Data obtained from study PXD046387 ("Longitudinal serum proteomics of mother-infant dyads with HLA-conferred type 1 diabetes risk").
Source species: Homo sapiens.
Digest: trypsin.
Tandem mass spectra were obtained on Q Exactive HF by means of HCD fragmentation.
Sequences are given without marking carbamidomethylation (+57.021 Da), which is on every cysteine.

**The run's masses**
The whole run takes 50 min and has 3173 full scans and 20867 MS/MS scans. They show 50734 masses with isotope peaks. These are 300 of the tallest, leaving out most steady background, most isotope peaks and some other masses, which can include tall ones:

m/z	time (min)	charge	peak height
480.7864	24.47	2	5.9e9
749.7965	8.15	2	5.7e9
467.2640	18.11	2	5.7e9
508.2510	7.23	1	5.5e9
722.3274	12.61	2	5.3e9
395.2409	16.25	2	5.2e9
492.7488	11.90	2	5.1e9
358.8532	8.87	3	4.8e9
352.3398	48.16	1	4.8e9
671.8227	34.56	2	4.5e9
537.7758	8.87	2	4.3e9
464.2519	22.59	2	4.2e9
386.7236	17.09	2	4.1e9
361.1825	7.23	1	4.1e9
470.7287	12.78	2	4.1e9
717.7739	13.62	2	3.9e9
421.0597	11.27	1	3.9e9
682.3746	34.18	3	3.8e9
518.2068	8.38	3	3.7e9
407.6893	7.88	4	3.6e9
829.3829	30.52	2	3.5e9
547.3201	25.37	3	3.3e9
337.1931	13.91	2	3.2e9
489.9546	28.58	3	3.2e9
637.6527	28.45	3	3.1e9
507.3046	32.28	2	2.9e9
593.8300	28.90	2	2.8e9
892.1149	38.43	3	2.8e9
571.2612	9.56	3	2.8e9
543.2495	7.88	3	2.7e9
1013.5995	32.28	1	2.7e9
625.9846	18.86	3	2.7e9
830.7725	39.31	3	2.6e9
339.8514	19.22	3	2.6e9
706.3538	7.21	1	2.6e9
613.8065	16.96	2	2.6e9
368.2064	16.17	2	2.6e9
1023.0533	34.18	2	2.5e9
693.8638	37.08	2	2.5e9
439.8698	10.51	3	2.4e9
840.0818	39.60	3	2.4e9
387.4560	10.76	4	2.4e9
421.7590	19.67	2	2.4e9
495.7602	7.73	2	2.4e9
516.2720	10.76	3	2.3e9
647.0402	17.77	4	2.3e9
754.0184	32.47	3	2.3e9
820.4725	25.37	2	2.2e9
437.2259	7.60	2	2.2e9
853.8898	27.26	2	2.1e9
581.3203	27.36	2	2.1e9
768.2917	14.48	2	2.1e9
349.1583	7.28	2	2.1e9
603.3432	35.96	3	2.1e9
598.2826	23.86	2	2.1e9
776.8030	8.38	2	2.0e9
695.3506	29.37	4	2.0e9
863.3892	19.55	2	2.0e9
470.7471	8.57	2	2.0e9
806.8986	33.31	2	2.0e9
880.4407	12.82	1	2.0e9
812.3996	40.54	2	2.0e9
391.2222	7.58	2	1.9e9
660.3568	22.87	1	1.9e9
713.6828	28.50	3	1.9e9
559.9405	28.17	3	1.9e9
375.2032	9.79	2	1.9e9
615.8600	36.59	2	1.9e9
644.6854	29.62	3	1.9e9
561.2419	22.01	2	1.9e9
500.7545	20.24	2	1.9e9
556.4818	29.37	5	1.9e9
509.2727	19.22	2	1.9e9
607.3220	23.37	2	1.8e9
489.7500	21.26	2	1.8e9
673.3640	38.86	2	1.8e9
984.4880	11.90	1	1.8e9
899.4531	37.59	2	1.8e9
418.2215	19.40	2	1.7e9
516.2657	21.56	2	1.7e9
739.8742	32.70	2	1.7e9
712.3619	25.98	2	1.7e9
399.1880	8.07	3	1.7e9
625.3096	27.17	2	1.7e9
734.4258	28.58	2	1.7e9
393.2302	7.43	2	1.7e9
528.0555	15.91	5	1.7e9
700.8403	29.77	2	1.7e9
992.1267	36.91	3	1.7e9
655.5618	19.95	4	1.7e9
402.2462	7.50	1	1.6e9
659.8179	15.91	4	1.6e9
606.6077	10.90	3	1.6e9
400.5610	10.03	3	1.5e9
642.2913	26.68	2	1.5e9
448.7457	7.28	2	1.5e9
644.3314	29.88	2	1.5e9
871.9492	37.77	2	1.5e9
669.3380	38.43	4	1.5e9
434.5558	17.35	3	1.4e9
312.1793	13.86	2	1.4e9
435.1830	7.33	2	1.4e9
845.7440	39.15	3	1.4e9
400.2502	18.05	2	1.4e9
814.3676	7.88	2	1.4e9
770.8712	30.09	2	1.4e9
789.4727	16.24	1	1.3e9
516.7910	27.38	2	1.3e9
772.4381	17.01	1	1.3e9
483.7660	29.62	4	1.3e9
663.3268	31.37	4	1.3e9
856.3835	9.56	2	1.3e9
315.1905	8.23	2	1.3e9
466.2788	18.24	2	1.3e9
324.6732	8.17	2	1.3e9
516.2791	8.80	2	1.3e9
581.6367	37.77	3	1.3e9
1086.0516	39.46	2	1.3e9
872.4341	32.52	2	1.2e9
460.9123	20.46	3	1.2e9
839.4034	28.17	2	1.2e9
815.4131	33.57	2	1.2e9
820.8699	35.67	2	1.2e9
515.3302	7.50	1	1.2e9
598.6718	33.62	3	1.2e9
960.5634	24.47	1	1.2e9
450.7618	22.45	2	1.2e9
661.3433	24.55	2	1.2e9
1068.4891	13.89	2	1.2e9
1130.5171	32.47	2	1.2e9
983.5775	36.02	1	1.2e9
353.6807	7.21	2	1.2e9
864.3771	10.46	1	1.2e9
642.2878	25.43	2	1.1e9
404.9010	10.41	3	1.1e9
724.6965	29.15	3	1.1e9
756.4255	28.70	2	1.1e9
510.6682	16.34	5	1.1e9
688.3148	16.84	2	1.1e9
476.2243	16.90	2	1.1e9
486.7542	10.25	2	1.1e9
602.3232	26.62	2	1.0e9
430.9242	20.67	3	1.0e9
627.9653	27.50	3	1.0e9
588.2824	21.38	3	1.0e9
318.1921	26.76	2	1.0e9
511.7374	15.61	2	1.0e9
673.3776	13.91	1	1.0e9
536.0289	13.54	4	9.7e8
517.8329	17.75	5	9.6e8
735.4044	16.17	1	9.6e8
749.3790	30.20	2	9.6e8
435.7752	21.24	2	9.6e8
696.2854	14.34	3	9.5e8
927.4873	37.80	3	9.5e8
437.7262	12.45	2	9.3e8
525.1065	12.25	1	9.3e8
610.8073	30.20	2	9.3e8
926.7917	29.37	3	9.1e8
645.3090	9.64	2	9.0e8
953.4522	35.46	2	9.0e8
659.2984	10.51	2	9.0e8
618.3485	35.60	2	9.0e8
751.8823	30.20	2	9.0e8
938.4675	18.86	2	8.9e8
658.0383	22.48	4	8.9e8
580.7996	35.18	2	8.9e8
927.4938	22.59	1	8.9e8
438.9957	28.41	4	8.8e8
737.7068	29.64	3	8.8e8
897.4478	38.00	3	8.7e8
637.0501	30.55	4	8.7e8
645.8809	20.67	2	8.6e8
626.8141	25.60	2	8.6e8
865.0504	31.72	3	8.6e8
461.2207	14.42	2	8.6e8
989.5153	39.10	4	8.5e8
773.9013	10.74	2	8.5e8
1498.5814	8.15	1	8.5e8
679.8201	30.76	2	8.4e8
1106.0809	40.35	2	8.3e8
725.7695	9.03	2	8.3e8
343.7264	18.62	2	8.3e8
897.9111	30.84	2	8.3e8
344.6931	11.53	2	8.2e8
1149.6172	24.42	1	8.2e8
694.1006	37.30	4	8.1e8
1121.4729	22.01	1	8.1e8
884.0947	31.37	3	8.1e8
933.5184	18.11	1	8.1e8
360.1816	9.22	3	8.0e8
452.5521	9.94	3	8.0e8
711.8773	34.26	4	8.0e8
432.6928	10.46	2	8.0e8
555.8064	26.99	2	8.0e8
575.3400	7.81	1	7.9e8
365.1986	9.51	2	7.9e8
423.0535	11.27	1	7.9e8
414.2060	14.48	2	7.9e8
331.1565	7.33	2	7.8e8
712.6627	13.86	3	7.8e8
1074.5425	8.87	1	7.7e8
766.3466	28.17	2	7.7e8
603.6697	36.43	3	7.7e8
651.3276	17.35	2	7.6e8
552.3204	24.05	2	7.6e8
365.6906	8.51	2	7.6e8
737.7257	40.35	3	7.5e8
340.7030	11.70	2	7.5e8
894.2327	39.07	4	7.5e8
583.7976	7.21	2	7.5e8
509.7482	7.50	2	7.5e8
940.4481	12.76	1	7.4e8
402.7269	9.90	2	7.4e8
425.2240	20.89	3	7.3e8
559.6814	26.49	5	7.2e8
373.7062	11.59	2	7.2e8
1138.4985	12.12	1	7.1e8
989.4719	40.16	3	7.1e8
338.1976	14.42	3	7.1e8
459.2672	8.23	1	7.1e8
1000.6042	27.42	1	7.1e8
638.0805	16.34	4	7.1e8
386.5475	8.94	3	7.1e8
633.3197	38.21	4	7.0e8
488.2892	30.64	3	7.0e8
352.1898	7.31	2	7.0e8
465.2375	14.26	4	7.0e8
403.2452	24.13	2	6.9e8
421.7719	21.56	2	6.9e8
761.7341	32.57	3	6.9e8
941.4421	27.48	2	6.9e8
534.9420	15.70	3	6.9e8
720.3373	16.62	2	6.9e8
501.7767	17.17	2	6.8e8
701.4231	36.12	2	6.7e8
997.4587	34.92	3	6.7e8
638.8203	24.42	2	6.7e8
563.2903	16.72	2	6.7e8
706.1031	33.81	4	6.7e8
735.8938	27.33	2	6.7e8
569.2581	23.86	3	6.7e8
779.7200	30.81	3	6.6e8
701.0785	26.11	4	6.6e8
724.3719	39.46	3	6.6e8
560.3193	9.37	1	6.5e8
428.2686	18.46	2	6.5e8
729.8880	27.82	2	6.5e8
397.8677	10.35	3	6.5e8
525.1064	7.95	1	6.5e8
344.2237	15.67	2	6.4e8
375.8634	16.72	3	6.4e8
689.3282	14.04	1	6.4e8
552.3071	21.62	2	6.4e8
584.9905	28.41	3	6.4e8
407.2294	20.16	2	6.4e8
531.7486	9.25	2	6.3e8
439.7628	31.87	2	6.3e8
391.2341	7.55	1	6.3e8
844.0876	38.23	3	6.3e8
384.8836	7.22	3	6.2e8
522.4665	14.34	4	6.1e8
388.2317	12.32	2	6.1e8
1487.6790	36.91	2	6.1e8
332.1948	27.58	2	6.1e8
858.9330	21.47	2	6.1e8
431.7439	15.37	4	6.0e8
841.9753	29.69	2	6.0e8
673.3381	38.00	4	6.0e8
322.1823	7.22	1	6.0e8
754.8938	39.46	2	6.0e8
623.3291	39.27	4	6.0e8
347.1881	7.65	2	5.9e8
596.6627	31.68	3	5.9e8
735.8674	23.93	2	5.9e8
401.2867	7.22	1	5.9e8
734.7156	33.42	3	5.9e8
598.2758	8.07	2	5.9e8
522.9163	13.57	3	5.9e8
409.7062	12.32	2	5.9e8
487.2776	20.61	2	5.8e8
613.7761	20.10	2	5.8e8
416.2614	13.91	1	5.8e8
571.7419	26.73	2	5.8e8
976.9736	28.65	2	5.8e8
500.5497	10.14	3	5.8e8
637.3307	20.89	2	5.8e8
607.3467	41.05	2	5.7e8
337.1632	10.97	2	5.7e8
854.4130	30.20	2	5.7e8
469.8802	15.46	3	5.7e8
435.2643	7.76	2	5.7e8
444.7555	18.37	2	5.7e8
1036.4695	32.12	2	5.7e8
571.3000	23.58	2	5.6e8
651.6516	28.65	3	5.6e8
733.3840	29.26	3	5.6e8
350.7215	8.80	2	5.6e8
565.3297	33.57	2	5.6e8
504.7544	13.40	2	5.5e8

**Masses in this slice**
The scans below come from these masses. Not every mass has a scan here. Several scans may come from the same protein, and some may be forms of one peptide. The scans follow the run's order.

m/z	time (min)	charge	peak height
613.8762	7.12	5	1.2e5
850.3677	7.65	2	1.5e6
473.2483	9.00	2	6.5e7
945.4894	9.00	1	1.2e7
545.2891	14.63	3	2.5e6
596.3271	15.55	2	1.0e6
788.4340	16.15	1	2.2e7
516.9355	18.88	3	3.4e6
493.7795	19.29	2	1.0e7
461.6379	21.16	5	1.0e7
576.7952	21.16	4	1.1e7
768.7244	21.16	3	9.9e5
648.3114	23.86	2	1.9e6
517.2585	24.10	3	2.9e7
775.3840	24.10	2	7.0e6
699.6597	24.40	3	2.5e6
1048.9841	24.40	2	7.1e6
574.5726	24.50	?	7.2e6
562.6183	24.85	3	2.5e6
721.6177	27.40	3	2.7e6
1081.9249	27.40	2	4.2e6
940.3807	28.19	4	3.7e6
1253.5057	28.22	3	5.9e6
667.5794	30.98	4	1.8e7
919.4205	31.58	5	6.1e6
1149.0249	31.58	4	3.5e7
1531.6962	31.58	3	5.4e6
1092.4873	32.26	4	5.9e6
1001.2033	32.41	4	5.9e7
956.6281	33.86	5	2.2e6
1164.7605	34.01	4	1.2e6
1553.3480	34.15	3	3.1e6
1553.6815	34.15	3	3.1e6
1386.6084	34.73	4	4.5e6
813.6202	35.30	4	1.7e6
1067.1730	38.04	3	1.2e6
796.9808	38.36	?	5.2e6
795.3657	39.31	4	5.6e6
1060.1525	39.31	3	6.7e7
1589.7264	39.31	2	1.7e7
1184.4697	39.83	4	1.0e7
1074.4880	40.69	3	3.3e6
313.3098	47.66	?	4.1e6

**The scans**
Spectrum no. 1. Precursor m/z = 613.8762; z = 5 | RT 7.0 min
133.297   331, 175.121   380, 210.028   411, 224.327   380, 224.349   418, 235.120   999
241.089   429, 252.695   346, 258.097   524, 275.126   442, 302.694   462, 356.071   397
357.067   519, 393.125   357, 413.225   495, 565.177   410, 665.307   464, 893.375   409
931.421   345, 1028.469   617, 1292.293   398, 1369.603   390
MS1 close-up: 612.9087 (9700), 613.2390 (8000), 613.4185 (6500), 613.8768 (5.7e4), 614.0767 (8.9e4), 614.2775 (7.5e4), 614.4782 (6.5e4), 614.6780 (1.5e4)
Potential peptides:
  HHSHEQHPHGHHPHAHHPHEHDTHR | 90%
From: Histidine-rich glycoprotein (HRG, P04196)
Peaks accounted for:
mz,ion
175.12,y1
413.23,y3
665.31,y5
931.42,y7
1028.47,y8
275.13,b2
893.38,b7

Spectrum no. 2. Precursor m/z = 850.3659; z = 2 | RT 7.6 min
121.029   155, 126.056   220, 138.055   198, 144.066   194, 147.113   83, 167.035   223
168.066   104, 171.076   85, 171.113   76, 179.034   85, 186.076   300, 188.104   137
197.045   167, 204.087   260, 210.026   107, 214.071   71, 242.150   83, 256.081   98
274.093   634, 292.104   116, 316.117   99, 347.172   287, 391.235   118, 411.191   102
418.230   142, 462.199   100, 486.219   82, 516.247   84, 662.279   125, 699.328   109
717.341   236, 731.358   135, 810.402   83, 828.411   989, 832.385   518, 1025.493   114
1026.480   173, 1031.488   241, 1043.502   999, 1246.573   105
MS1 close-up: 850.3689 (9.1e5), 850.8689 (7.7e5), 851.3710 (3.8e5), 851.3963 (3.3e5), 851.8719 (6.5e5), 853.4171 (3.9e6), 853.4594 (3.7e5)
Potential peptides:
  NTPPTDSPSK, carrying O-linked sugar of composition HexNAc1Hex1NeuAc1 (+656.228 Da) at an undetermined site | 90%
From: Fetuin-B (FETUB, Q9UGM5)
Peaks accounted for:
mz,ion
147.11,y1
418.23,y4
731.36,y7
828.41,y8
810.40,y8-H2O
188.10,a2
138.06,ox HexNAc fragment
144.07,ox HexNAc fragment
168.07,ox HexNAc-2H2O
186.08,ox HexNAc-H2O
204.09,ox HexNAc
274.09,ox NeuAc-H2O
292.10,ox NeuAc
1043.50,Y0
1246.57,Y1
411.19,internal PPTD

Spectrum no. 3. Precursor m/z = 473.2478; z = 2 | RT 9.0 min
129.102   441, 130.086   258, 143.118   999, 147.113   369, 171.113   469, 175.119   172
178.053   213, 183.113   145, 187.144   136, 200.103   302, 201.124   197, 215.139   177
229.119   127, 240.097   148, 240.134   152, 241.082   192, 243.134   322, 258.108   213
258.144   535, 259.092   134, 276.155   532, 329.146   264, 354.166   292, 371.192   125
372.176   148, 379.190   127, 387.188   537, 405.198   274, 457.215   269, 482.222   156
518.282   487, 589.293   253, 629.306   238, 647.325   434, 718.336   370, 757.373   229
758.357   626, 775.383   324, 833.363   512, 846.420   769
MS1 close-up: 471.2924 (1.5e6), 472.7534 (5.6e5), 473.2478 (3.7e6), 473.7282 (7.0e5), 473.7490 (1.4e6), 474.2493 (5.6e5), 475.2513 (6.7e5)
Potential peptides:
  VAQELEEK | 99%
From: Apolipoprotein L1 (APOL1, O14791)
Peaks accounted for:
mz,ion
147.11,y1
276.16,y2
405.20,y3
518.28,y4
647.33,y5
775.38,y6
846.42,y7
171.11,b2
129.10,y1-H2O
130.09,y1-NH3
258.14,y2-H2O
387.19,y3-H2O
757.37,y6-H2O
758.36,y6-NH3
379.19,y6-H2O²⁺
143.12,a2
200.10,internal AQ
215.14,internal EL-CO
240.10,internal QE-H2O
241.08,internal EE-H2O
243.13,internal EL
258.11,internal QE
259.09,internal EE
329.15,internal AQE
354.17,internal ELE-H2O
371.19,internal QEL
372.18,internal ELE

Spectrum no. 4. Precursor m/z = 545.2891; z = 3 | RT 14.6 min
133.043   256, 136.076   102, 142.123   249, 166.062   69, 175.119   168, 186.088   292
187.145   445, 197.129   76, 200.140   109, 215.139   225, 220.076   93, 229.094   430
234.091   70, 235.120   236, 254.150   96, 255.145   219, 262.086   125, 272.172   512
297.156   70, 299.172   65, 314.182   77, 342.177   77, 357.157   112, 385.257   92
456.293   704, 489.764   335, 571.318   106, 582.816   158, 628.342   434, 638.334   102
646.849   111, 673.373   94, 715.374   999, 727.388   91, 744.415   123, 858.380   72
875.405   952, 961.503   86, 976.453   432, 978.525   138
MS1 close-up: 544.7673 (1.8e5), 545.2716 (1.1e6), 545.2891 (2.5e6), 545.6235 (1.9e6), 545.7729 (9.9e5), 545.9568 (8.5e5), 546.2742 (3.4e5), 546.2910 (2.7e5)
Potential peptides:
  [Carbamyl]-ANLQSVPHASASRPR | 90%
From: Apolipoprotein L1 (APOL1, O14791)
Peaks accounted for:
mz,ion
175.12,y1
272.17,y2
673.37,y6
744.42,y7
978.53,y9
489.76,y9²⁺
582.82,y11²⁺
646.85,y12²⁺
229.09,b2
342.18,b3
255.15,y2-NH3
727.39,y7-NH3
638.33,b6-H2O
314.18,a3

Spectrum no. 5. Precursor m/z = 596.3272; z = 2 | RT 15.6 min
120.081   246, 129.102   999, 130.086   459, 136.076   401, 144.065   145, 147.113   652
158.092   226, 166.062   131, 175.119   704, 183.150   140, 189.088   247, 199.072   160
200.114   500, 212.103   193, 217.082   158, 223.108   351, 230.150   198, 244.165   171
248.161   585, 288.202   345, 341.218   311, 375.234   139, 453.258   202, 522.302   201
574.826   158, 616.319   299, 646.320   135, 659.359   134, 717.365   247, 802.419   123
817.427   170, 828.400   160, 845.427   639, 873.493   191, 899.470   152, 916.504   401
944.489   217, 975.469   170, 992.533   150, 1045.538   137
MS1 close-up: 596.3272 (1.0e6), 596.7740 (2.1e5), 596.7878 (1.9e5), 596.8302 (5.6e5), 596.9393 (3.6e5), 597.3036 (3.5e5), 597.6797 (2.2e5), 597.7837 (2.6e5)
Potential peptides:
  [Carbamyl]-RPGVYTQVTK | 80%
From: Factor VII-activating protease (HABP2, Q14520), if the peptide is right
Peaks accounted for:
mz,ion
147.11,y1
248.16,y2
992.53,y9
200.11,b1
453.26,b4
616.32,b5
717.37,b6
845.43,b7
944.49,b8
1045.54,b9
129.10,y1-H2O
130.09,y1-NH3
230.15,y2-H2O
828.40,b7-NH3
817.43,a7
916.50,a8
646.32,internal PGVYTQ
136.08,Imm-Y

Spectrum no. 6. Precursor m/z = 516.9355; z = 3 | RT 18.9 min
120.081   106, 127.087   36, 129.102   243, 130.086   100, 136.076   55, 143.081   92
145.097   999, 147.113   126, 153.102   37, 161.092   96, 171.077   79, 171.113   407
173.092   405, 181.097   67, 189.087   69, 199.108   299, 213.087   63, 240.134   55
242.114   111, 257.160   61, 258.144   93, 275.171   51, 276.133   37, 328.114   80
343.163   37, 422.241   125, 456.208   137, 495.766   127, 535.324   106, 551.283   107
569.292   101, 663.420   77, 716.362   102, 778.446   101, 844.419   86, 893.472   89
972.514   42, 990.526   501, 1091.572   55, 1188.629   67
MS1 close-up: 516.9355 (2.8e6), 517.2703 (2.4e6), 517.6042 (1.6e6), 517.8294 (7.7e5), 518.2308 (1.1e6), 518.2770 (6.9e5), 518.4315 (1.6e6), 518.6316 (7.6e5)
Potential peptides:
  TASTPTPDDKLFQK | 99%
From: Carboxypeptidase N catalytic chain (CPN1, P15169)
Peaks accounted for:
mz,ion
147.11,y1
275.17,y2
422.24,y3
535.32,y4
663.42,y5
778.45,y6
893.47,y7
990.53,y8
495.77,y8²⁺
1091.57,y9
1188.63,y10
173.09,b2
129.10,y1-H2O
130.09,y1-NH3
257.16,y2-H2O
258.14,y2-NH3
972.51,y8-H2O
242.11,b3-H2O
343.16,b4-H2O
145.10,a2
161.09,internal ST-CO
171.08,internal ST-H2O
171.11,internal TP-CO
181.10,internal TP-H2O
189.09,internal ST
199.11,internal TP
213.09,internal PD
276.13,internal FQ
328.11,internal PDD
456.21,internal PDDK
569.29,internal PDDKL
716.36,internal PDDKLF
120.08,Imm-F

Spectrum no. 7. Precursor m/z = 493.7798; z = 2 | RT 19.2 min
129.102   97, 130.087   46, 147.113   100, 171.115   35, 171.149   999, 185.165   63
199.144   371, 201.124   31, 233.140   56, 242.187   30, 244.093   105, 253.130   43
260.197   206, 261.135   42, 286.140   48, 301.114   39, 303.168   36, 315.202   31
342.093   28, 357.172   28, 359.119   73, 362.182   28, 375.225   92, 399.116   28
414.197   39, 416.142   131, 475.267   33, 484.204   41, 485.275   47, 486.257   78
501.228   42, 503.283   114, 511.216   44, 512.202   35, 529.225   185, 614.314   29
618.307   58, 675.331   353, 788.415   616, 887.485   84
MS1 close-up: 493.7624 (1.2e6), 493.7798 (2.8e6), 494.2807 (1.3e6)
Potential peptides:
  VVLGDQDLK | 99%
From: Factor VII-activating protease (HABP2, Q14520)
Peaks accounted for:
mz,ion
147.11,y1
260.20,y2
375.23,y3
503.28,y4
618.31,y5
675.33,y6
788.42,y7
887.49,y8
199.14,b2
129.10,y1-H2O
130.09,y1-NH3
242.19,y2-H2O
485.28,y4-H2O
486.26,y4-NH3
171.15,a2
244.09,internal DQ
286.14,internal LGD
301.11,internal GDQ
359.12,internal DQD
414.20,internal LGDQ
416.14,internal GDQD

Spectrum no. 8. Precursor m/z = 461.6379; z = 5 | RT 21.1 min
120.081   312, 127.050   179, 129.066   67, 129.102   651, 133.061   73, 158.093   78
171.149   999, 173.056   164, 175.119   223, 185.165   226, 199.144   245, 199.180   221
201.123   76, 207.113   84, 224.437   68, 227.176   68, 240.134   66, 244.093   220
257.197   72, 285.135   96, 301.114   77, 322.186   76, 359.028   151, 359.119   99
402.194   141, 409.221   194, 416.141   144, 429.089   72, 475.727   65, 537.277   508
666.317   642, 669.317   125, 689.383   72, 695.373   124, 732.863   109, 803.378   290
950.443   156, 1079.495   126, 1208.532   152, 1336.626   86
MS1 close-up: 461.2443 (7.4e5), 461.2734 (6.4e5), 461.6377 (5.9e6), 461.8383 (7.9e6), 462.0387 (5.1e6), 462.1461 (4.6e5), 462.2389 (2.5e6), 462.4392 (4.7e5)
Potential peptides:
  VVLGDQDLKKEEFHEQSFR | 99%
From: Factor VII-activating protease (HABP2, Q14520)
Peaks accounted for:
mz,ion
175.12,y1
322.19,y2
409.22,y3
537.28,y4
666.32,y5
803.38,y6
402.19,y6²⁺
950.44,y7
475.73,y7²⁺
1079.50,y8
1208.53,y9
1336.63,y10
732.86,y11²⁺
199.14,b2
158.09,y1-NH3
171.15,a2
173.06,internal GD
244.09,internal DQ
257.20,internal KK
285.14,internal FH
301.11,internal GDQ
359.12,internal DQD
416.14,internal GDQD
120.08,Imm-F

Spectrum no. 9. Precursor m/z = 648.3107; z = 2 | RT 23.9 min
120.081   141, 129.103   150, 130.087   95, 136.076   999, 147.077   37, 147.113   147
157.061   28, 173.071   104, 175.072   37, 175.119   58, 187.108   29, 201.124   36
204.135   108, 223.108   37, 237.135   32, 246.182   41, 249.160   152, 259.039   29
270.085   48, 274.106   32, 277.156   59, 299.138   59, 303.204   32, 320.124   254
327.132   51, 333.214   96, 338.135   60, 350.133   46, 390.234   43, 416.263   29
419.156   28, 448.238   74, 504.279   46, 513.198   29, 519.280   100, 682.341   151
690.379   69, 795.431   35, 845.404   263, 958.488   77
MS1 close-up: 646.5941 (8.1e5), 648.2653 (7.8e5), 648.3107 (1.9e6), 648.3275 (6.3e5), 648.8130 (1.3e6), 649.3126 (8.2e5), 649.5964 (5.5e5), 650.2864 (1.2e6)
Potential peptides:
  SSYIYYADSVK | 99%
From: Immunoglobulin heavy variable 3-21 (IGHV3-21, A0A0B4J1V1)
Peaks accounted for:
mz,ion
147.11,y1
246.18,y2
333.21,y3
448.24,y4
519.28,y5
682.34,y6
845.40,y7
958.49,y8
175.07,b2
338.14,b3
129.10,y1-H2O
130.09,y1-NH3
157.06,b2-H2O
320.12,b3-H2O
147.08,a2
187.11,internal SV
249.16,internal YI-CO
274.11,internal ADS
277.16,internal YI
299.14,internal YY-CO
327.13,internal YY
350.13,internal YAD
513.20,internal YYAD
136.08,Imm-Y

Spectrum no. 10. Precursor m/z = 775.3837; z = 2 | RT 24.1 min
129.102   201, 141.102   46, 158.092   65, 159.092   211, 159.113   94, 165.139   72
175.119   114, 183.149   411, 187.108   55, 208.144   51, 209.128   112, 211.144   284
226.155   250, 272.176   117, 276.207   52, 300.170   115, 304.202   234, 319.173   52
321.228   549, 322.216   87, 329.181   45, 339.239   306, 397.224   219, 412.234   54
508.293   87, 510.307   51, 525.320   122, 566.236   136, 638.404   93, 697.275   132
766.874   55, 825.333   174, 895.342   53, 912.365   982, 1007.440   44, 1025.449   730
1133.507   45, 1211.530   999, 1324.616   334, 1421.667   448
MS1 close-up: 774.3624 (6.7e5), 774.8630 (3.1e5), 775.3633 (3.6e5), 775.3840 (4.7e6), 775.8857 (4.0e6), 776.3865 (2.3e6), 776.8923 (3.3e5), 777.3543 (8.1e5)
Potential peptides:
  KPIWLSQMSCSGR | 99%
From: CD5 antigen-like (CD5L, O43866)
Peaks accounted for:
mz,ion
175.12,y1
319.17,y3
566.24,y5
697.28,y6
825.33,y7
912.37,y8
1025.45,y9
1211.53,y10
1324.62,y11
1421.67,y12
226.16,b2
339.24,b3
525.32,b4
638.40,b5
158.09,y1-NH3
895.34,y8-NH3
1007.44,y9-H2O
208.14,b2-H2O
209.13,b2-NH3
321.23,b3-H2O
322.22,b3-NH3
508.29,b4-NH3
766.87,precursor-NH3²⁺
183.15,internal PI-CO
211.14,internal PI
272.18,internal IW-CO
300.17,internal IW
329.18,internal LSQ
397.22,internal PIW
510.31,internal PIWL
159.09,Imm-W

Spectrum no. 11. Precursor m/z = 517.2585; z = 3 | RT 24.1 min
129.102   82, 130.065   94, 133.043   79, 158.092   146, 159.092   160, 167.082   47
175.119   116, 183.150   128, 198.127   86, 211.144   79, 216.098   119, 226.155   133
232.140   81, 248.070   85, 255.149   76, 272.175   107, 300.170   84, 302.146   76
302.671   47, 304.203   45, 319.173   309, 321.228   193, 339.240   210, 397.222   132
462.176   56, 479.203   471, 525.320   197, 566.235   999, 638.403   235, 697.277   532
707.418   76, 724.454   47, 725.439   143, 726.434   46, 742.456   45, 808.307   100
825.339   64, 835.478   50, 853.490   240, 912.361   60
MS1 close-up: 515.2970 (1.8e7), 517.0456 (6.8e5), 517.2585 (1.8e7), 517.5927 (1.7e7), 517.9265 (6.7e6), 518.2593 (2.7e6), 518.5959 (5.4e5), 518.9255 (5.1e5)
The same neutral mass as scan 10, in a different charge state and at about the same time. The peaks in common include that scan's b4, b5, y1, y3, y5, y6, y7 and y8.
Potential peptides:
  KPIWLSQMSCSGR | 99%
From: CD5 antigen-like (CD5L, O43866)
Peaks accounted for:
mz,ion
175.12,y1
232.14,y2
319.17,y3
479.20,y4
566.24,y5
697.28,y6
825.34,y7
912.36,y8
226.16,b2
339.24,b3
525.32,b4
638.40,b5
725.44,b6
853.49,b7
158.09,y1-NH3
302.15,y3-NH3
462.18,y4-NH3
808.31,y7-NH3
321.23,b3-H2O
707.42,b6-H2O
835.48,b7-H2O
183.15,internal PI-CO
211.14,internal PI
216.10,internal SQ
248.07,internal SC
272.18,internal IW-CO
300.17,internal IW
397.22,internal PIW
133.04,Imm-C(cam)
159.09,Imm-W

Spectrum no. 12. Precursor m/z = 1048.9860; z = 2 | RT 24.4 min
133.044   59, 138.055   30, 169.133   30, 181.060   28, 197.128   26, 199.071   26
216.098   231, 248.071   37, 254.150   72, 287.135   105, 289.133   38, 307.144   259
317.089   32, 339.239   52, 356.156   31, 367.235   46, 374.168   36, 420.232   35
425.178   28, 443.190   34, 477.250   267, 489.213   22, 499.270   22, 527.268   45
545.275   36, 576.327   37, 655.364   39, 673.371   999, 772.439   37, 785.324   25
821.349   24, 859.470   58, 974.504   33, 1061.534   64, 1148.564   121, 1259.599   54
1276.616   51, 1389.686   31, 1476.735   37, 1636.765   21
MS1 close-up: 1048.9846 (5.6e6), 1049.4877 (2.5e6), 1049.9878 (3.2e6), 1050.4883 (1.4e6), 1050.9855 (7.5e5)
Potential peptides:
  SQASSCSLQSSDSVPVGLCK | 99%
From: Fetuin-B (FETUB, Q9UGM5)
Peaks accounted for:
mz,ion
307.14,y2
420.23,y3
477.25,y4
576.33,y5
673.37,y6
772.44,y7
859.47,y8
974.50,y9
1061.53,y10
1148.56,y11
1276.62,y12
1389.69,y13
1476.74,y14
1636.77,y15
216.10,b2
287.14,b3
374.17,b4
821.35,b8
289.13,y2-H2O
1259.60,y12-NH3
199.07,b2-NH3
356.16,b4-H2O
443.19,b5-H2O
169.13,internal VP-CO
197.13,internal VP
248.07,internal SC
254.15,internal PVG
367.24,internal PVGL
489.21,internal CSLQ
527.27,internal PVGLC
133.04,Imm-C(cam)

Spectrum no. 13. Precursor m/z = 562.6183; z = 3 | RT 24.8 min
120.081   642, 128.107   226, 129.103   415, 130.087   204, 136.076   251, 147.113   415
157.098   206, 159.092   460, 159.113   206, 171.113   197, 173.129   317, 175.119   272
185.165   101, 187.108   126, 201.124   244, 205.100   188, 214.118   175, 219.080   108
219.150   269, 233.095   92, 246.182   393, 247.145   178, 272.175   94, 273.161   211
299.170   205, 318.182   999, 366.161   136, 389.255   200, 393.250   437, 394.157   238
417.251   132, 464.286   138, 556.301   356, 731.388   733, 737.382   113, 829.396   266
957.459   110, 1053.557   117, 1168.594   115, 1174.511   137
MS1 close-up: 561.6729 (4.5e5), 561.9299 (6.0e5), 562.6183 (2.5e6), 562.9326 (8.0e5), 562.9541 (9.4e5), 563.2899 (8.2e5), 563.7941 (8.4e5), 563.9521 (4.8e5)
Potential peptides:
  VTMSVDTSKN[Deamidated]QFSLK | 60%
  VTMSVDTSKNQ[Deamidated]FSLK | 25%
From: Immunoglobulin heavy variable 4-28 (IGHV4-28, A0A0C4DH34)
Peaks accounted for, assuming the first:
mz,ion
147.11,y1
737.38,y6
1053.56,y9
1168.59,y10
201.12,b2
129.10,y1-H2O
130.09,y1-NH3
173.13,a2
120.08,Imm-F

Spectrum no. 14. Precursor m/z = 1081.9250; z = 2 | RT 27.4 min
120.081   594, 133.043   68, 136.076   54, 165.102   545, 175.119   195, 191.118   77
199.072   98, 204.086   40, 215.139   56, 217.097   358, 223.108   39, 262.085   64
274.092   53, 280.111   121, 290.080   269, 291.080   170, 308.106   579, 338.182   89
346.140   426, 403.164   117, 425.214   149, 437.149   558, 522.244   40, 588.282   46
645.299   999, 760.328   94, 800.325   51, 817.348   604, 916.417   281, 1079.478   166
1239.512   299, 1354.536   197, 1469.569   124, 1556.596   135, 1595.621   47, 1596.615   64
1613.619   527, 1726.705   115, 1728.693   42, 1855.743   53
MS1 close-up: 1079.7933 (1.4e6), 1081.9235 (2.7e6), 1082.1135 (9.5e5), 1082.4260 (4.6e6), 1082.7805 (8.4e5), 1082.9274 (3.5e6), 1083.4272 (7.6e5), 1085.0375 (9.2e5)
Potential peptides:
  FCEIGSDDCYVGDGYSYR | 99%
From: Factor VII-activating protease (HABP2, Q14520)
Peaks accounted for:
mz,ion
175.12,y1
338.18,y2
425.21,y3
588.28,y4
645.30,y5
760.33,y6
817.35,y7
916.42,y8
1079.48,y9
1239.51,y10
1354.54,y11
1469.57,y12
1556.60,y13
1613.62,y14
1726.71,y15
1855.74,y16
308.11,b2
437.15,b3
800.33,y7-NH3
1595.62,y14-H2O
280.11,a2
262.09,internal CE-CO
290.08,internal CE
403.16,internal CEI
120.08,Imm-F
133.04,Imm-C(cam)
136.08,Imm-Y
1596.62,y14-H2O 13C

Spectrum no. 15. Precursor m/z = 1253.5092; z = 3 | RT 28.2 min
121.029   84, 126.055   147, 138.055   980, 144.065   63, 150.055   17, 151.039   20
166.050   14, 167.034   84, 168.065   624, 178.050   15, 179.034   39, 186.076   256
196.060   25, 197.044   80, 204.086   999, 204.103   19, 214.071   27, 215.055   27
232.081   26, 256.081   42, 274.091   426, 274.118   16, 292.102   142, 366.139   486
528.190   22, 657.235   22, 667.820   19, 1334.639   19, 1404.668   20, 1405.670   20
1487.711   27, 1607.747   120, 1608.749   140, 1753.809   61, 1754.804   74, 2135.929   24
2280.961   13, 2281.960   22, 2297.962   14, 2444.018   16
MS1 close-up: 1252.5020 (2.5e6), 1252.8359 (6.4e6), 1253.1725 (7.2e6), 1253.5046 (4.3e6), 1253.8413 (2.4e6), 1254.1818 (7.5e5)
Potential peptides: no peptide assigned

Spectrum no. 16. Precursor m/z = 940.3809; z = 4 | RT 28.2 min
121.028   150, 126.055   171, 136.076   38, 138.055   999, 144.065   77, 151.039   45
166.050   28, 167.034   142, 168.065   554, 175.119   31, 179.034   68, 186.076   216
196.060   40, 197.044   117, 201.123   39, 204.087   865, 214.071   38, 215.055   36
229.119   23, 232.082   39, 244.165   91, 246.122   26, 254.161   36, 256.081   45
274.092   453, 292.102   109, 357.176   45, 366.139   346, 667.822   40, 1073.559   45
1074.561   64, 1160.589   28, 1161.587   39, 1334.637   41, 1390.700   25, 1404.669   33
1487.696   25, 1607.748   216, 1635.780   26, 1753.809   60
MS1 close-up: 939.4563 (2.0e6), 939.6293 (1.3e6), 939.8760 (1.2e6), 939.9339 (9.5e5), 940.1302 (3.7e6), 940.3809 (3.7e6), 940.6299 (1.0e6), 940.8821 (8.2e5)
Potential peptides: not identified

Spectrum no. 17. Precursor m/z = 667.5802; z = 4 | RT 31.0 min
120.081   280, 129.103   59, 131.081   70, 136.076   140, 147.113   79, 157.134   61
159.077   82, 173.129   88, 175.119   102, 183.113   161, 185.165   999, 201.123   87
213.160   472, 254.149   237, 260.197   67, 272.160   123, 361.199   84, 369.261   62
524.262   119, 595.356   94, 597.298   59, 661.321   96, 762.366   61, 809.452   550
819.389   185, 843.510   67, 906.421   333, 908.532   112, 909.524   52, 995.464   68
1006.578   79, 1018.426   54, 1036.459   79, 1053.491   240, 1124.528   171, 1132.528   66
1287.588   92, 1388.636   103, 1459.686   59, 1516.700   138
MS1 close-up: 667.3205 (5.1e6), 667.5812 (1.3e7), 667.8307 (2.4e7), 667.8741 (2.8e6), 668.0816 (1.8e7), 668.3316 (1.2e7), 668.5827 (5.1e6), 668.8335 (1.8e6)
Potential peptides:
  LVLSALTSDNHGATYAFSGTHYWR | 99%
From: Hemopexin (HPX, P02790)
Peaks accounted for:
mz,ion
175.12,y1
361.20,y2
524.26,y3
661.32,y4
762.37,y5
819.39,y6
906.42,y7
1053.49,y8
1124.53,y9
1287.59,y10
1388.64,y11
1459.69,y12
1516.70,y13
213.16,b2
1036.46,y8-NH3
185.17,a2
131.08,internal SA-CO
159.08,internal SA
173.13,internal LS-CO
183.11,internal LS-H2O
201.12,internal LS
254.15,internal LSA-H2O
272.16,internal LSA
120.08,Imm-F
136.08,Imm-Y

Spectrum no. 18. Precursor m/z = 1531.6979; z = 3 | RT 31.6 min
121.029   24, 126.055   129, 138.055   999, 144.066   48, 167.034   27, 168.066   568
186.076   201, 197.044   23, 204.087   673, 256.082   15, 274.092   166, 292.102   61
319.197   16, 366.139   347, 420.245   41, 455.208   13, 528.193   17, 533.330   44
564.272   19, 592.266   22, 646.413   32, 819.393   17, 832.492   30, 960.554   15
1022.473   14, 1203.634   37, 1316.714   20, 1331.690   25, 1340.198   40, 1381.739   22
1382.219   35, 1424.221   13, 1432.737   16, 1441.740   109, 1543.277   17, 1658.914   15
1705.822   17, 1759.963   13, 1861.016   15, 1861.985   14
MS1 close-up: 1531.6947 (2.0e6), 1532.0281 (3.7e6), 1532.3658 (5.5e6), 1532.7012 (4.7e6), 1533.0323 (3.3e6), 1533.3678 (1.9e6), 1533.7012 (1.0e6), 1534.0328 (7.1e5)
Potential peptides:
  MVSHHN[Glycan:HexNAc4Hex5NeuAc1]LTTGATLINEQWLLTTAK | 90%
From: Haptoglobin (HP, P00738) (or a close relative)
Peaks accounted for:
mz,ion
319.20,y3
420.25,y4
533.33,y5
646.41,y6
832.49,y7
960.55,y8
1203.63,y10
1316.71,y11
1658.91,y15
1759.96,y16
1861.02,y17
455.21,b4
592.27,b5
819.39,b7
564.27,a5
138.06,ox HexNAc fragment
144.07,ox HexNAc fragment
168.07,ox HexNAc-2H2O
186.08,ox HexNAc-H2O
204.09,ox HexNAc
274.09,ox NeuAc-H2O
292.10,ox NeuAc
366.14,ox HexHexNAc
528.19,ox Hex2HexNAc
1340.20,Y0²⁺
1441.74,Y1²⁺
1543.28,Y2²⁺

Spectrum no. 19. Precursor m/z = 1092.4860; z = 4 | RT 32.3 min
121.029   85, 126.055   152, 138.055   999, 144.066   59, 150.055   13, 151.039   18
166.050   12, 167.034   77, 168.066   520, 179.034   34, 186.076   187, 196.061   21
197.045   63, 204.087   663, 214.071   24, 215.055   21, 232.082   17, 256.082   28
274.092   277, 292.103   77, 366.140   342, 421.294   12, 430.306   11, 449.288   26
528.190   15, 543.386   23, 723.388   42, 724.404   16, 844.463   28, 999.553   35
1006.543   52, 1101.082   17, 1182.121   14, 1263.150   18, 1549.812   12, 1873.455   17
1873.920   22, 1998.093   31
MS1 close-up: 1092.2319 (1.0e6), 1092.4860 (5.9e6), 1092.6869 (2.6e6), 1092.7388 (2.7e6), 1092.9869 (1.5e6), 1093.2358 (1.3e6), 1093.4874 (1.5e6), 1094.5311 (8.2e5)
Potential peptides:
  VVLHPN[Glycan:HexNAc5Hex6NeuAc2]YSQVDIGLIK with an M+2 precursor | 90%
From: Haptoglobin (HP, P00738)
Peaks accounted for:
mz,ion
430.31,y4
543.39,y5
449.29,b4
421.29,a4
138.06,ox HexNAc fragment
144.07,ox HexNAc fragment
168.07,ox HexNAc-2H2O
186.08,ox HexNAc-H2O
204.09,ox HexNAc
274.09,ox NeuAc-H2O
292.10,ox NeuAc
366.14,ox HexHexNAc
528.19,ox Hex2HexNAc
999.55,Y1²⁺
1101.08,Y2²⁺
1182.12,Y3²⁺
1263.15,Y4²⁺
1998.09,Y1

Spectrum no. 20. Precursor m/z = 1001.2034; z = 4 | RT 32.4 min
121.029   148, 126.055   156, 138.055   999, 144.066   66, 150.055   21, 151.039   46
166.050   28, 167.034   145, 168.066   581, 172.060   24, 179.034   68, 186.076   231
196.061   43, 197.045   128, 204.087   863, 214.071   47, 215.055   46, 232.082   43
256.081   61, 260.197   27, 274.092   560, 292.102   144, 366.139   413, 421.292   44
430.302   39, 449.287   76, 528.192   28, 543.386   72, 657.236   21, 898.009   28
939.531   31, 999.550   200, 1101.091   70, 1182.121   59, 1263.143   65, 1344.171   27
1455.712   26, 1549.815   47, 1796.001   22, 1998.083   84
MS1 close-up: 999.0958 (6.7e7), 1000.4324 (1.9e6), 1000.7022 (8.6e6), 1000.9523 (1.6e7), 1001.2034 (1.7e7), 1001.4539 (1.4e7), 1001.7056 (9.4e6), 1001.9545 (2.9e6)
Potential peptides:
  VVLHPN[Glycan:HexNAc4Hex5NeuAc2]YSQVDIGLIK with an M+2 precursor | 90%
From: Haptoglobin (HP, P00738)
Peaks accounted for:
mz,ion
260.20,y2
430.30,y4
543.39,y5
449.29,b4
421.29,a4
138.06,ox HexNAc fragment
144.07,ox HexNAc fragment
168.07,ox HexNAc-2H2O
186.08,ox HexNAc-H2O
204.09,ox HexNAc
274.09,ox NeuAc-H2O
292.10,ox NeuAc
366.14,ox HexHexNAc
528.19,ox Hex2HexNAc
657.24,ox HexHexNAcNeuAc
898.01,Y0²⁺
999.55,Y1²⁺
1101.09,Y2²⁺
1182.12,Y3²⁺
1263.14,Y4²⁺
1344.17,Y5²⁺
1998.08,Y1

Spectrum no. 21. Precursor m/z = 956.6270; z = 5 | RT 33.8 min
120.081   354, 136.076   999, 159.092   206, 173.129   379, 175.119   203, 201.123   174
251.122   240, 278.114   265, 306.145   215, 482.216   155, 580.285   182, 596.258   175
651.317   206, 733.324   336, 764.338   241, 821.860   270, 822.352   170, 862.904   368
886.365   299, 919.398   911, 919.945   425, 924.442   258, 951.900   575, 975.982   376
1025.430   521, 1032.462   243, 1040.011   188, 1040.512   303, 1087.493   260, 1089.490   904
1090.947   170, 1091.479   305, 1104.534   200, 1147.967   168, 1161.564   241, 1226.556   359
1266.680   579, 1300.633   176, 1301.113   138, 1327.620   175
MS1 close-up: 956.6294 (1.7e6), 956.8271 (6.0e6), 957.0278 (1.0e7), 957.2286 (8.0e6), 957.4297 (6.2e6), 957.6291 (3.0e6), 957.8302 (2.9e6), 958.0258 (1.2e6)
Potential peptides:
  TVNQHACLYWNSHLLLQENYNMFMEDAETHGIGEHNFCR | 99%
From: Factor VII-activating protease (HABP2, Q14520)
Peaks accounted for:
mz,ion
175.12,y1
482.22,y3
596.26,y4
733.32,y5
919.40,y7
1032.46,y8
1089.49,y9
1226.56,y10
1327.62,y11
764.34,y13²⁺
821.86,y14²⁺
886.37,y15²⁺
951.90,y16²⁺
1025.43,y17²⁺
1090.95,y18²⁺
1147.97,y19²⁺
201.12,b2
580.29,b5
651.32,b6
924.44,b8
1087.49,b9
862.90,b14²⁺
975.98,b16²⁺
1040.01,b17²⁺
1104.53,b18²⁺
1161.56,b19²⁺
173.13,a2
278.11,internal NY
120.08,Imm-F
136.08,Imm-Y
159.09,Imm-W
1040.51,b17²⁺ 13C

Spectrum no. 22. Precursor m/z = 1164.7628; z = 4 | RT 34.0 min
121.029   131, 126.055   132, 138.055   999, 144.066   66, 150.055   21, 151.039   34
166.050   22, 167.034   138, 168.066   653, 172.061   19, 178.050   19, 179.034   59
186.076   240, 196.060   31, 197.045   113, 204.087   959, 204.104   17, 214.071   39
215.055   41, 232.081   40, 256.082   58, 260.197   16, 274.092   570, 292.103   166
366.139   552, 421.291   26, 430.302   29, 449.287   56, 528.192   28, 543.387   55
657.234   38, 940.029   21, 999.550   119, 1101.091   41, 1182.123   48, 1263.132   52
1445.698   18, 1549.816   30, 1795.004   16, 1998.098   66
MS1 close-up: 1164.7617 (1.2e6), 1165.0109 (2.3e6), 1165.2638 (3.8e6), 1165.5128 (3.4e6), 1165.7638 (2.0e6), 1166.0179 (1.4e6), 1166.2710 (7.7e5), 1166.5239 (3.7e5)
Potential peptides:
  VVLHPN[Glycan:HexNAc5Hex6NeuAc3]YSQVDIGLIK | 90%
From: Haptoglobin (HP, P00738)
Peaks accounted for:
mz,ion
260.20,y2
430.30,y4
543.39,y5
449.29,b4
421.29,a4
138.06,ox HexNAc fragment
144.07,ox HexNAc fragment
168.07,ox HexNAc-2H2O
186.08,ox HexNAc-H2O
204.09,ox HexNAc
274.09,ox NeuAc-H2O
292.10,ox NeuAc
366.14,ox HexHexNAc
528.19,ox Hex2HexNAc
657.23,ox HexHexNAcNeuAc
999.55,Y1²⁺
1101.09,Y2²⁺
1182.12,Y3²⁺
1263.13,Y4²⁺
1795.00,Y0
1998.10,Y1

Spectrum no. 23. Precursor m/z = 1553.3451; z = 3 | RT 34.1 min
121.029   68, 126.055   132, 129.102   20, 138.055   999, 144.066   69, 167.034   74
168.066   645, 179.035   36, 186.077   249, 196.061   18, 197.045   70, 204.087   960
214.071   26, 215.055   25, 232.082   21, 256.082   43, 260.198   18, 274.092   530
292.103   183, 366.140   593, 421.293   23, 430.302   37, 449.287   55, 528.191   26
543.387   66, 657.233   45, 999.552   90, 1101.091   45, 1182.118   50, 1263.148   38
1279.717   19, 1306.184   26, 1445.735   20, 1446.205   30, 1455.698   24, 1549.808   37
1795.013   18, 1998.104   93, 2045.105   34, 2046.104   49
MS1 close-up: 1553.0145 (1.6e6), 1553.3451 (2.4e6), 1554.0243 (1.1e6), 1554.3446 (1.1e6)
Potential peptides:
  VVLHPN[Glycan:HexNAc5Hex6NeuAc3]YSQVDIGLIK with an M+2 precursor | 90%
From: Haptoglobin (HP, P00738)
Peaks accounted for:
mz,ion
260.20,y2
430.30,y4
543.39,y5
449.29,b4
129.10,y1-H2O
421.29,a4
138.06,ox HexNAc fragment
144.07,ox HexNAc fragment
168.07,ox HexNAc-2H2O
186.08,ox HexNAc-H2O
204.09,ox HexNAc
274.09,ox NeuAc-H2O
292.10,ox NeuAc
366.14,ox HexHexNAc
528.19,ox Hex2HexNAc
657.23,ox HexHexNAcNeuAc
999.55,Y1²⁺
1101.09,Y2²⁺
1182.12,Y3²⁺
1263.15,Y4²⁺
1795.01,Y0
1998.10,Y1

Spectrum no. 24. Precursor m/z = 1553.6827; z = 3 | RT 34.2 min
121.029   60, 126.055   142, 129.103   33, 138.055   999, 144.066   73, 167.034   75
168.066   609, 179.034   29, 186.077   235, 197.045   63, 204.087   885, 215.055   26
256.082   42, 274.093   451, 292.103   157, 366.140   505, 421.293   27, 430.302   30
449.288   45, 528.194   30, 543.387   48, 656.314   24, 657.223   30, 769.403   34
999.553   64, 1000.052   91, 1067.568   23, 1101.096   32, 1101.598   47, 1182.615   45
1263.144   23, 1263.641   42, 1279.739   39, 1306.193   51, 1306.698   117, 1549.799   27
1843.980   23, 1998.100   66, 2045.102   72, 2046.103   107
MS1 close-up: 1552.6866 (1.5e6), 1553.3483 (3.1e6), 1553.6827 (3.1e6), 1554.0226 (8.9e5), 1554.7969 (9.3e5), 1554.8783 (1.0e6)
Potential peptides:
  VVLHPNYSQVDIGLIK with an N-glycan of about 2864 Da, composition not settled | 90%
From: Haptoglobin (HP, P00738)
Peaks accounted for:
mz,ion
430.30,y4
543.39,y5
449.29,b4
129.10,y1-H2O
421.29,a4
138.06,ox HexNAc fragment
144.07,ox HexNAc fragment
168.07,ox HexNAc-2H2O
186.08,ox HexNAc-H2O
204.09,ox HexNAc
366.14,ox HexHexNAc
528.19,ox Hex2HexNAc
999.55,Y1²⁺
1101.10,Y2²⁺
1263.14,Y4²⁺
1998.10,Y1
1000.05,Y1²⁺ 13C
1101.60,Y2²⁺ 13C
1263.64,Y4²⁺ 13C

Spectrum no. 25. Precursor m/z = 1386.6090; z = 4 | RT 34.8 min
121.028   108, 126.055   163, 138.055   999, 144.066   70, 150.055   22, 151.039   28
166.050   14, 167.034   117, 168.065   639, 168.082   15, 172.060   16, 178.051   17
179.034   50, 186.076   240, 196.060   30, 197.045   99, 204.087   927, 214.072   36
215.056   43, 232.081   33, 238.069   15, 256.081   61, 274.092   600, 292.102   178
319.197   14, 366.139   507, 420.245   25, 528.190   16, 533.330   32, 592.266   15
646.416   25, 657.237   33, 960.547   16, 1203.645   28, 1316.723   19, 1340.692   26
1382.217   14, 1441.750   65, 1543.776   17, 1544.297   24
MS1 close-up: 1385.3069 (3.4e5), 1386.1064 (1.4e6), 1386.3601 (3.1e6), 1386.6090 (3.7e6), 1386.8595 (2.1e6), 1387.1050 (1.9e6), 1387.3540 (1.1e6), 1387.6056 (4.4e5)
Potential peptides: no reliable match

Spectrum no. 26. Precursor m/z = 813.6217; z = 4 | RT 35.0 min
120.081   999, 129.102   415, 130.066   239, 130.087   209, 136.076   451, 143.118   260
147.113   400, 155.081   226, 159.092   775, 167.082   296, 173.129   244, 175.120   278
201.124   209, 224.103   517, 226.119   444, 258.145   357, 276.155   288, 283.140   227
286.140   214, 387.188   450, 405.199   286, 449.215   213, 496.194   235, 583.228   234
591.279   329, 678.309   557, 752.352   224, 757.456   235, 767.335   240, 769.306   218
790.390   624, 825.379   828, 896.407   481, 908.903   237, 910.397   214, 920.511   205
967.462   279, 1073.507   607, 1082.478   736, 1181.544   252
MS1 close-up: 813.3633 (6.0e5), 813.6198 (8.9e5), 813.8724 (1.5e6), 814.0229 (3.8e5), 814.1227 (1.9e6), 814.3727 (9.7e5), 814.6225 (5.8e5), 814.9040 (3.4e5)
Potential peptides:
  DGWHSWPIAHQW[Dioxidation]PQGPSAVDAAFSWEEK | 75%
From: Hemopexin (HPX, P02790), if the peptide is right
Peaks accounted for:
mz,ion
147.11,y1
276.16,y2
405.20,y3
591.28,y4
678.31,y5
825.38,y6
896.41,y7
967.46,y8
1082.48,y9
1181.54,y10
496.19,b4
583.23,b5
769.31,b6
767.34,b12²⁺
129.10,y1-H2O
130.09,y1-NH3
258.15,y2-H2O
130.07,y2-NH3²⁺
387.19,y3-H2O
155.08,internal GP
226.12,internal PQ
283.14,internal PQG
286.14,internal AVD
120.08,Imm-F
159.09,Imm-W

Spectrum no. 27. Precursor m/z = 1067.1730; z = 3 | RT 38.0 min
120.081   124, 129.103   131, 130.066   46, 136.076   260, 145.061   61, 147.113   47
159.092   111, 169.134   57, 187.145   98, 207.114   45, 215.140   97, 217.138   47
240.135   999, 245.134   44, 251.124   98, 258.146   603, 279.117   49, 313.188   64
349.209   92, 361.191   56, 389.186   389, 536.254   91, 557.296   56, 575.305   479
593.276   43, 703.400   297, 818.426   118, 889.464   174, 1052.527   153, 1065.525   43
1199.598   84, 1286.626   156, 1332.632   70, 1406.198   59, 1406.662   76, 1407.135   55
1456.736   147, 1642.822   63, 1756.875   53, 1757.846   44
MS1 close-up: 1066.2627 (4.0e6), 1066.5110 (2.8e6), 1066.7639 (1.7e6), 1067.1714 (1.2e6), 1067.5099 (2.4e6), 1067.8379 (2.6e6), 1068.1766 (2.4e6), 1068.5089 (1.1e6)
Potential peptides:
  [Carbamyl]-TLMFGSYLDDEKNWGLSFYADKPETTK | 90%
From: Alpha-1-acid glycoprotein 2 (ORM2, P19652)
Peaks accounted for:
mz,ion
147.11,y1
349.21,y3
575.31,y5
703.40,y6
818.43,y7
889.46,y8
1052.53,y9
1199.60,y10
1286.63,y11
1456.74,y13
1642.82,y14
1332.63,y23²⁺
145.06,b1
258.15,b2
389.19,b3
536.25,b4
593.28,b5
129.10,y1-H2O
557.30,y5-H2O
240.14,b2-H2O
361.19,a3
217.14,internal LM-CO
245.13,internal LM
251.12,internal MF-CO
279.12,internal MF
120.08,Imm-F
136.08,Imm-Y
159.09,Imm-W

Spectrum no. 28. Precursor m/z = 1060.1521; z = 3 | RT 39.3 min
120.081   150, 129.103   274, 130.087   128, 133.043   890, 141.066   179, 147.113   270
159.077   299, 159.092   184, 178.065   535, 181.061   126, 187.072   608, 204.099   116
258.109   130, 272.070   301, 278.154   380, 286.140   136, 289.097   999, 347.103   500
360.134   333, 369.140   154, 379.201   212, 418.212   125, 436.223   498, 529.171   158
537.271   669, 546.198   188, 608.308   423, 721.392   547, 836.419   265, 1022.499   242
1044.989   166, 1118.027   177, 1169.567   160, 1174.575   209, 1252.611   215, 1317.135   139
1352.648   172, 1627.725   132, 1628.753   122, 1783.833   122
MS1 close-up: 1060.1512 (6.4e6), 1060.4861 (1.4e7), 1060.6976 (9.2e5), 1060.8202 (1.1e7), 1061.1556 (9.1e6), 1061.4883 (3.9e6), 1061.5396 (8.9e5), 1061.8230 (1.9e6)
Potential peptides:
  GECQAEGVLFFQGDREWFWDLATGTMK | 99%
From: Hemopexin (HPX, P02790)
Peaks accounted for:
mz,ion
147.11,y1
278.15,y2
379.20,y3
436.22,y4
537.27,y5
608.31,y6
721.39,y7
836.42,y8
1022.50,y9
1169.57,y10
1118.03,y18²⁺
1174.58,y19²⁺
1252.61,y21²⁺
1317.14,y22²⁺
1352.65,y23²⁺
187.07,b2
347.10,b3
546.20,b5
129.10,y1-H2O
130.09,y1-NH3
418.21,y4-H2O
529.17,b5-NH3
159.08,a2
258.11,internal AEG
286.14,internal EGV
289.10,internal CQ
360.13,internal CQA
120.08,Imm-F
133.04,Imm-C(cam)
159.09,Imm-W

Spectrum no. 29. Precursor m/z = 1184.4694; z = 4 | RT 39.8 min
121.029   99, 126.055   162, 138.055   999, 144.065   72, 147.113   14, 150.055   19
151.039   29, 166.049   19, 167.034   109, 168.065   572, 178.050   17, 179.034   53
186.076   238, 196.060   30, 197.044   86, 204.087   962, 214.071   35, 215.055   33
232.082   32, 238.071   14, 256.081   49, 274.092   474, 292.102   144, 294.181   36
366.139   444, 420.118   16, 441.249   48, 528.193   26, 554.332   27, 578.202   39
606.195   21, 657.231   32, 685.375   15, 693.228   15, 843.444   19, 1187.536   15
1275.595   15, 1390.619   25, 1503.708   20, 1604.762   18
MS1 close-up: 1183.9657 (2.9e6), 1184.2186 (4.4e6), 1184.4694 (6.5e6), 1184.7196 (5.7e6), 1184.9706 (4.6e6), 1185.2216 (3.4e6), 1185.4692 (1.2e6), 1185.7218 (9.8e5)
Potential peptides: no reliable match

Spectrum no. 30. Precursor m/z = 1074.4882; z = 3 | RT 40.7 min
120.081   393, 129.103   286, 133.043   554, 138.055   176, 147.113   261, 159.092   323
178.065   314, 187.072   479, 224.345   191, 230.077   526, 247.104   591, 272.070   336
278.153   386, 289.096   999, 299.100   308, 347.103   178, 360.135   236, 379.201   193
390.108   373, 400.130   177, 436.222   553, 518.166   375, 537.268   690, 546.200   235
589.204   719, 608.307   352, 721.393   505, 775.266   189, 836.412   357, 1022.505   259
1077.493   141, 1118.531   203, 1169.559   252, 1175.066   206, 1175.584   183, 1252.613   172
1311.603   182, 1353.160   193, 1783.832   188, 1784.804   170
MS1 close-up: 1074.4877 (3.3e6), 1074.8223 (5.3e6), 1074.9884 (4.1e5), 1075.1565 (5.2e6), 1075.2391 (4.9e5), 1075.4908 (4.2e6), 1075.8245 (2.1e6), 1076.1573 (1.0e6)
Compared with scan 28, the neutral mass is about 43.01 Da heavier. Shared peaks include that scan's y4, y5, y6, y7, y8, y9, y10 and y21²⁺. Moved by the same mass: that scan's b2 to 230.08, b3 to 390.11, b5 to 589.20.
Potential peptides:
  [Carbamyl]-GECQAEGVLFFQGDREWFWDLATGTMK | 90%
From: Hemopexin (HPX, P02790)
Peaks accounted for:
mz,ion
147.11,y1
278.15,y2
379.20,y3
436.22,y4
537.27,y5
608.31,y6
721.39,y7
836.41,y8
1022.51,y9
1169.56,y10
1252.61,y21²⁺
230.08,b2
390.11,b3
518.17,b4
589.20,b5
775.27,b7
129.10,y1-H2O
187.07,internal EG
289.10,internal CQ
360.14,internal CQA
120.08,Imm-F
133.04,Imm-C(cam)
159.09,Imm-W

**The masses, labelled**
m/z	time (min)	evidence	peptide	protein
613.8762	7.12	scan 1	HHSHEQHPHGHHPHAHHPHEHDTHR	HRG
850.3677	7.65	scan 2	NTPPTDSPSK with O-linked sugar of composition HexNAc1Hex1NeuAc1 (+656.228 Da); the site is not settled	FETUB
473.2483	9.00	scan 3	VAQELEEK	APOL1
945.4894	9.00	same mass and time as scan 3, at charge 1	VAQELEEK	APOL1
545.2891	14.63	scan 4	[Carbamyl]-ANLQSVPHASASRPR	APOL1
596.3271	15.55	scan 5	[Carbamyl]-RPGVYTQVTK (uncertain)	HABP2, if the peptide is right
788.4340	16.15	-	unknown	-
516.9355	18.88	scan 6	TASTPTPDDKLFQK	CPN1
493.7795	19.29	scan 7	VVLGDQDLK	HABP2
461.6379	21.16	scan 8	VVLGDQDLKKEEFHEQSFR	HABP2
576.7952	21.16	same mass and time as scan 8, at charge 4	VVLGDQDLKKEEFHEQSFR	HABP2
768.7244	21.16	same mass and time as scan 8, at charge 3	VVLGDQDLKKEEFHEQSFR	HABP2
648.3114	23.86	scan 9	SSYIYYADSVK	IGHV3-21
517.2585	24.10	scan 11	KPIWLSQMSCSGR	CD5L
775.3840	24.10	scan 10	KPIWLSQMSCSGR	CD5L
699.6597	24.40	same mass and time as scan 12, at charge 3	SQASSCSLQSSDSVPVGLCK	FETUB
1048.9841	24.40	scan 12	SQASSCSLQSSDSVPVGLCK	FETUB
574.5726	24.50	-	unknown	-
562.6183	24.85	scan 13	VTMSVDTSKN[Deamidated]QFSLK (site uncertain)	IGHV4-28
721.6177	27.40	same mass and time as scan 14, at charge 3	FCEIGSDDCYVGDGYSYR	HABP2
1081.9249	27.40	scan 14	FCEIGSDDCYVGDGYSYR	HABP2
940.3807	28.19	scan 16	unknown	-
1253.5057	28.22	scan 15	unknown	-
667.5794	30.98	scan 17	LVLSALTSDNHGATYAFSGTHYWR	HPX
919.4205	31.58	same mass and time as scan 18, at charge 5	MVSHHN[Glycan:HexNAc4Hex5NeuAc1]LTTGATLINEQWLLTTAK	HP (or a close relative)
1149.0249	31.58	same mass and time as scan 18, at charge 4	MVSHHN[Glycan:HexNAc4Hex5NeuAc1]LTTGATLINEQWLLTTAK	HP (or a close relative)
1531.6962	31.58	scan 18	MVSHHN[Glycan:HexNAc4Hex5NeuAc1]LTTGATLINEQWLLTTAK	HP (or a close relative)
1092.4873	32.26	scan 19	VVLHPN[Glycan:HexNAc5Hex6NeuAc2]YSQVDIGLIK with an M+2 precursor	HP
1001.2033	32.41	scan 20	VVLHPN[Glycan:HexNAc4Hex5NeuAc2]YSQVDIGLIK with an M+2 precursor	HP
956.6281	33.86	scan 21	TVNQHACLYWNSHLLLQENYNMFMEDAETHGIGEHNFCR	HABP2
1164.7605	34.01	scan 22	VVLHPN[Glycan:HexNAc5Hex6NeuAc3]YSQVDIGLIK	HP
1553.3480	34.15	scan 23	VVLHPN[Glycan:HexNAc5Hex6NeuAc3]YSQVDIGLIK with an M+2 precursor	HP
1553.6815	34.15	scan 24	VVLHPNYSQVDIGLIK carrying about 2864 Da of N-glycan of unsettled composition	HP
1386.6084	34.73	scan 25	unknown	-
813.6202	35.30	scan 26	DGWHSWPIAHQW[Dioxidation]PQGPSAVDAAFSWEEK (uncertain)	HPX, if the peptide is right
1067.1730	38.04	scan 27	[Carbamyl]-TLMFGSYLDDEKNWGLSFYADKPETTK	ORM2
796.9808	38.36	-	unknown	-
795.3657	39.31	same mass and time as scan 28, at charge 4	GECQAEGVLFFQGDREWFWDLATGTMK	HPX
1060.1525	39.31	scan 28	GECQAEGVLFFQGDREWFWDLATGTMK	HPX
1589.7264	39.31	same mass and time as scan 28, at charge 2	GECQAEGVLFFQGDREWFWDLATGTMK	HPX
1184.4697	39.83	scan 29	unknown	-
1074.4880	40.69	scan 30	[Carbamyl]-GECQAEGVLFFQGDREWFWDLATGTMK	HPX
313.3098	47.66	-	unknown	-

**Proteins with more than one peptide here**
- Scans 2 and 12: 2 peptides of Fetuin-B (FETUB, Q9UGM5). These scans cover residues 219-238 and 288-297 of its 382 residues.
- Scans 3 and 4: 2 peptides of Apolipoprotein L1 (APOL1, O14791). These scans cover residues 291-305 and 374-381 of its 398 residues.
- Scans 7, 8, 14 and 21: 4 peptides of Factor VII-activating protease (HABP2, Q14520). These scans cover residues 186-203, 209-247 and 373-391 of its 560 residues. Scan 5 may belong here too.
- Scans 17, 28 and 30: 2 peptides of Hemopexin (HPX, P02790). These scans cover residues 152-178 and 261-284 of its 462 residues. Scan 26 may belong here too.
- Scans 18, 19, 20, 22, 23 and 24: 2 peptides of Haptoglobin (HP, P00738). These scans cover residues 179-202 and 236-251 of its 406 residues. 1 of the peptides could also come from a close relative.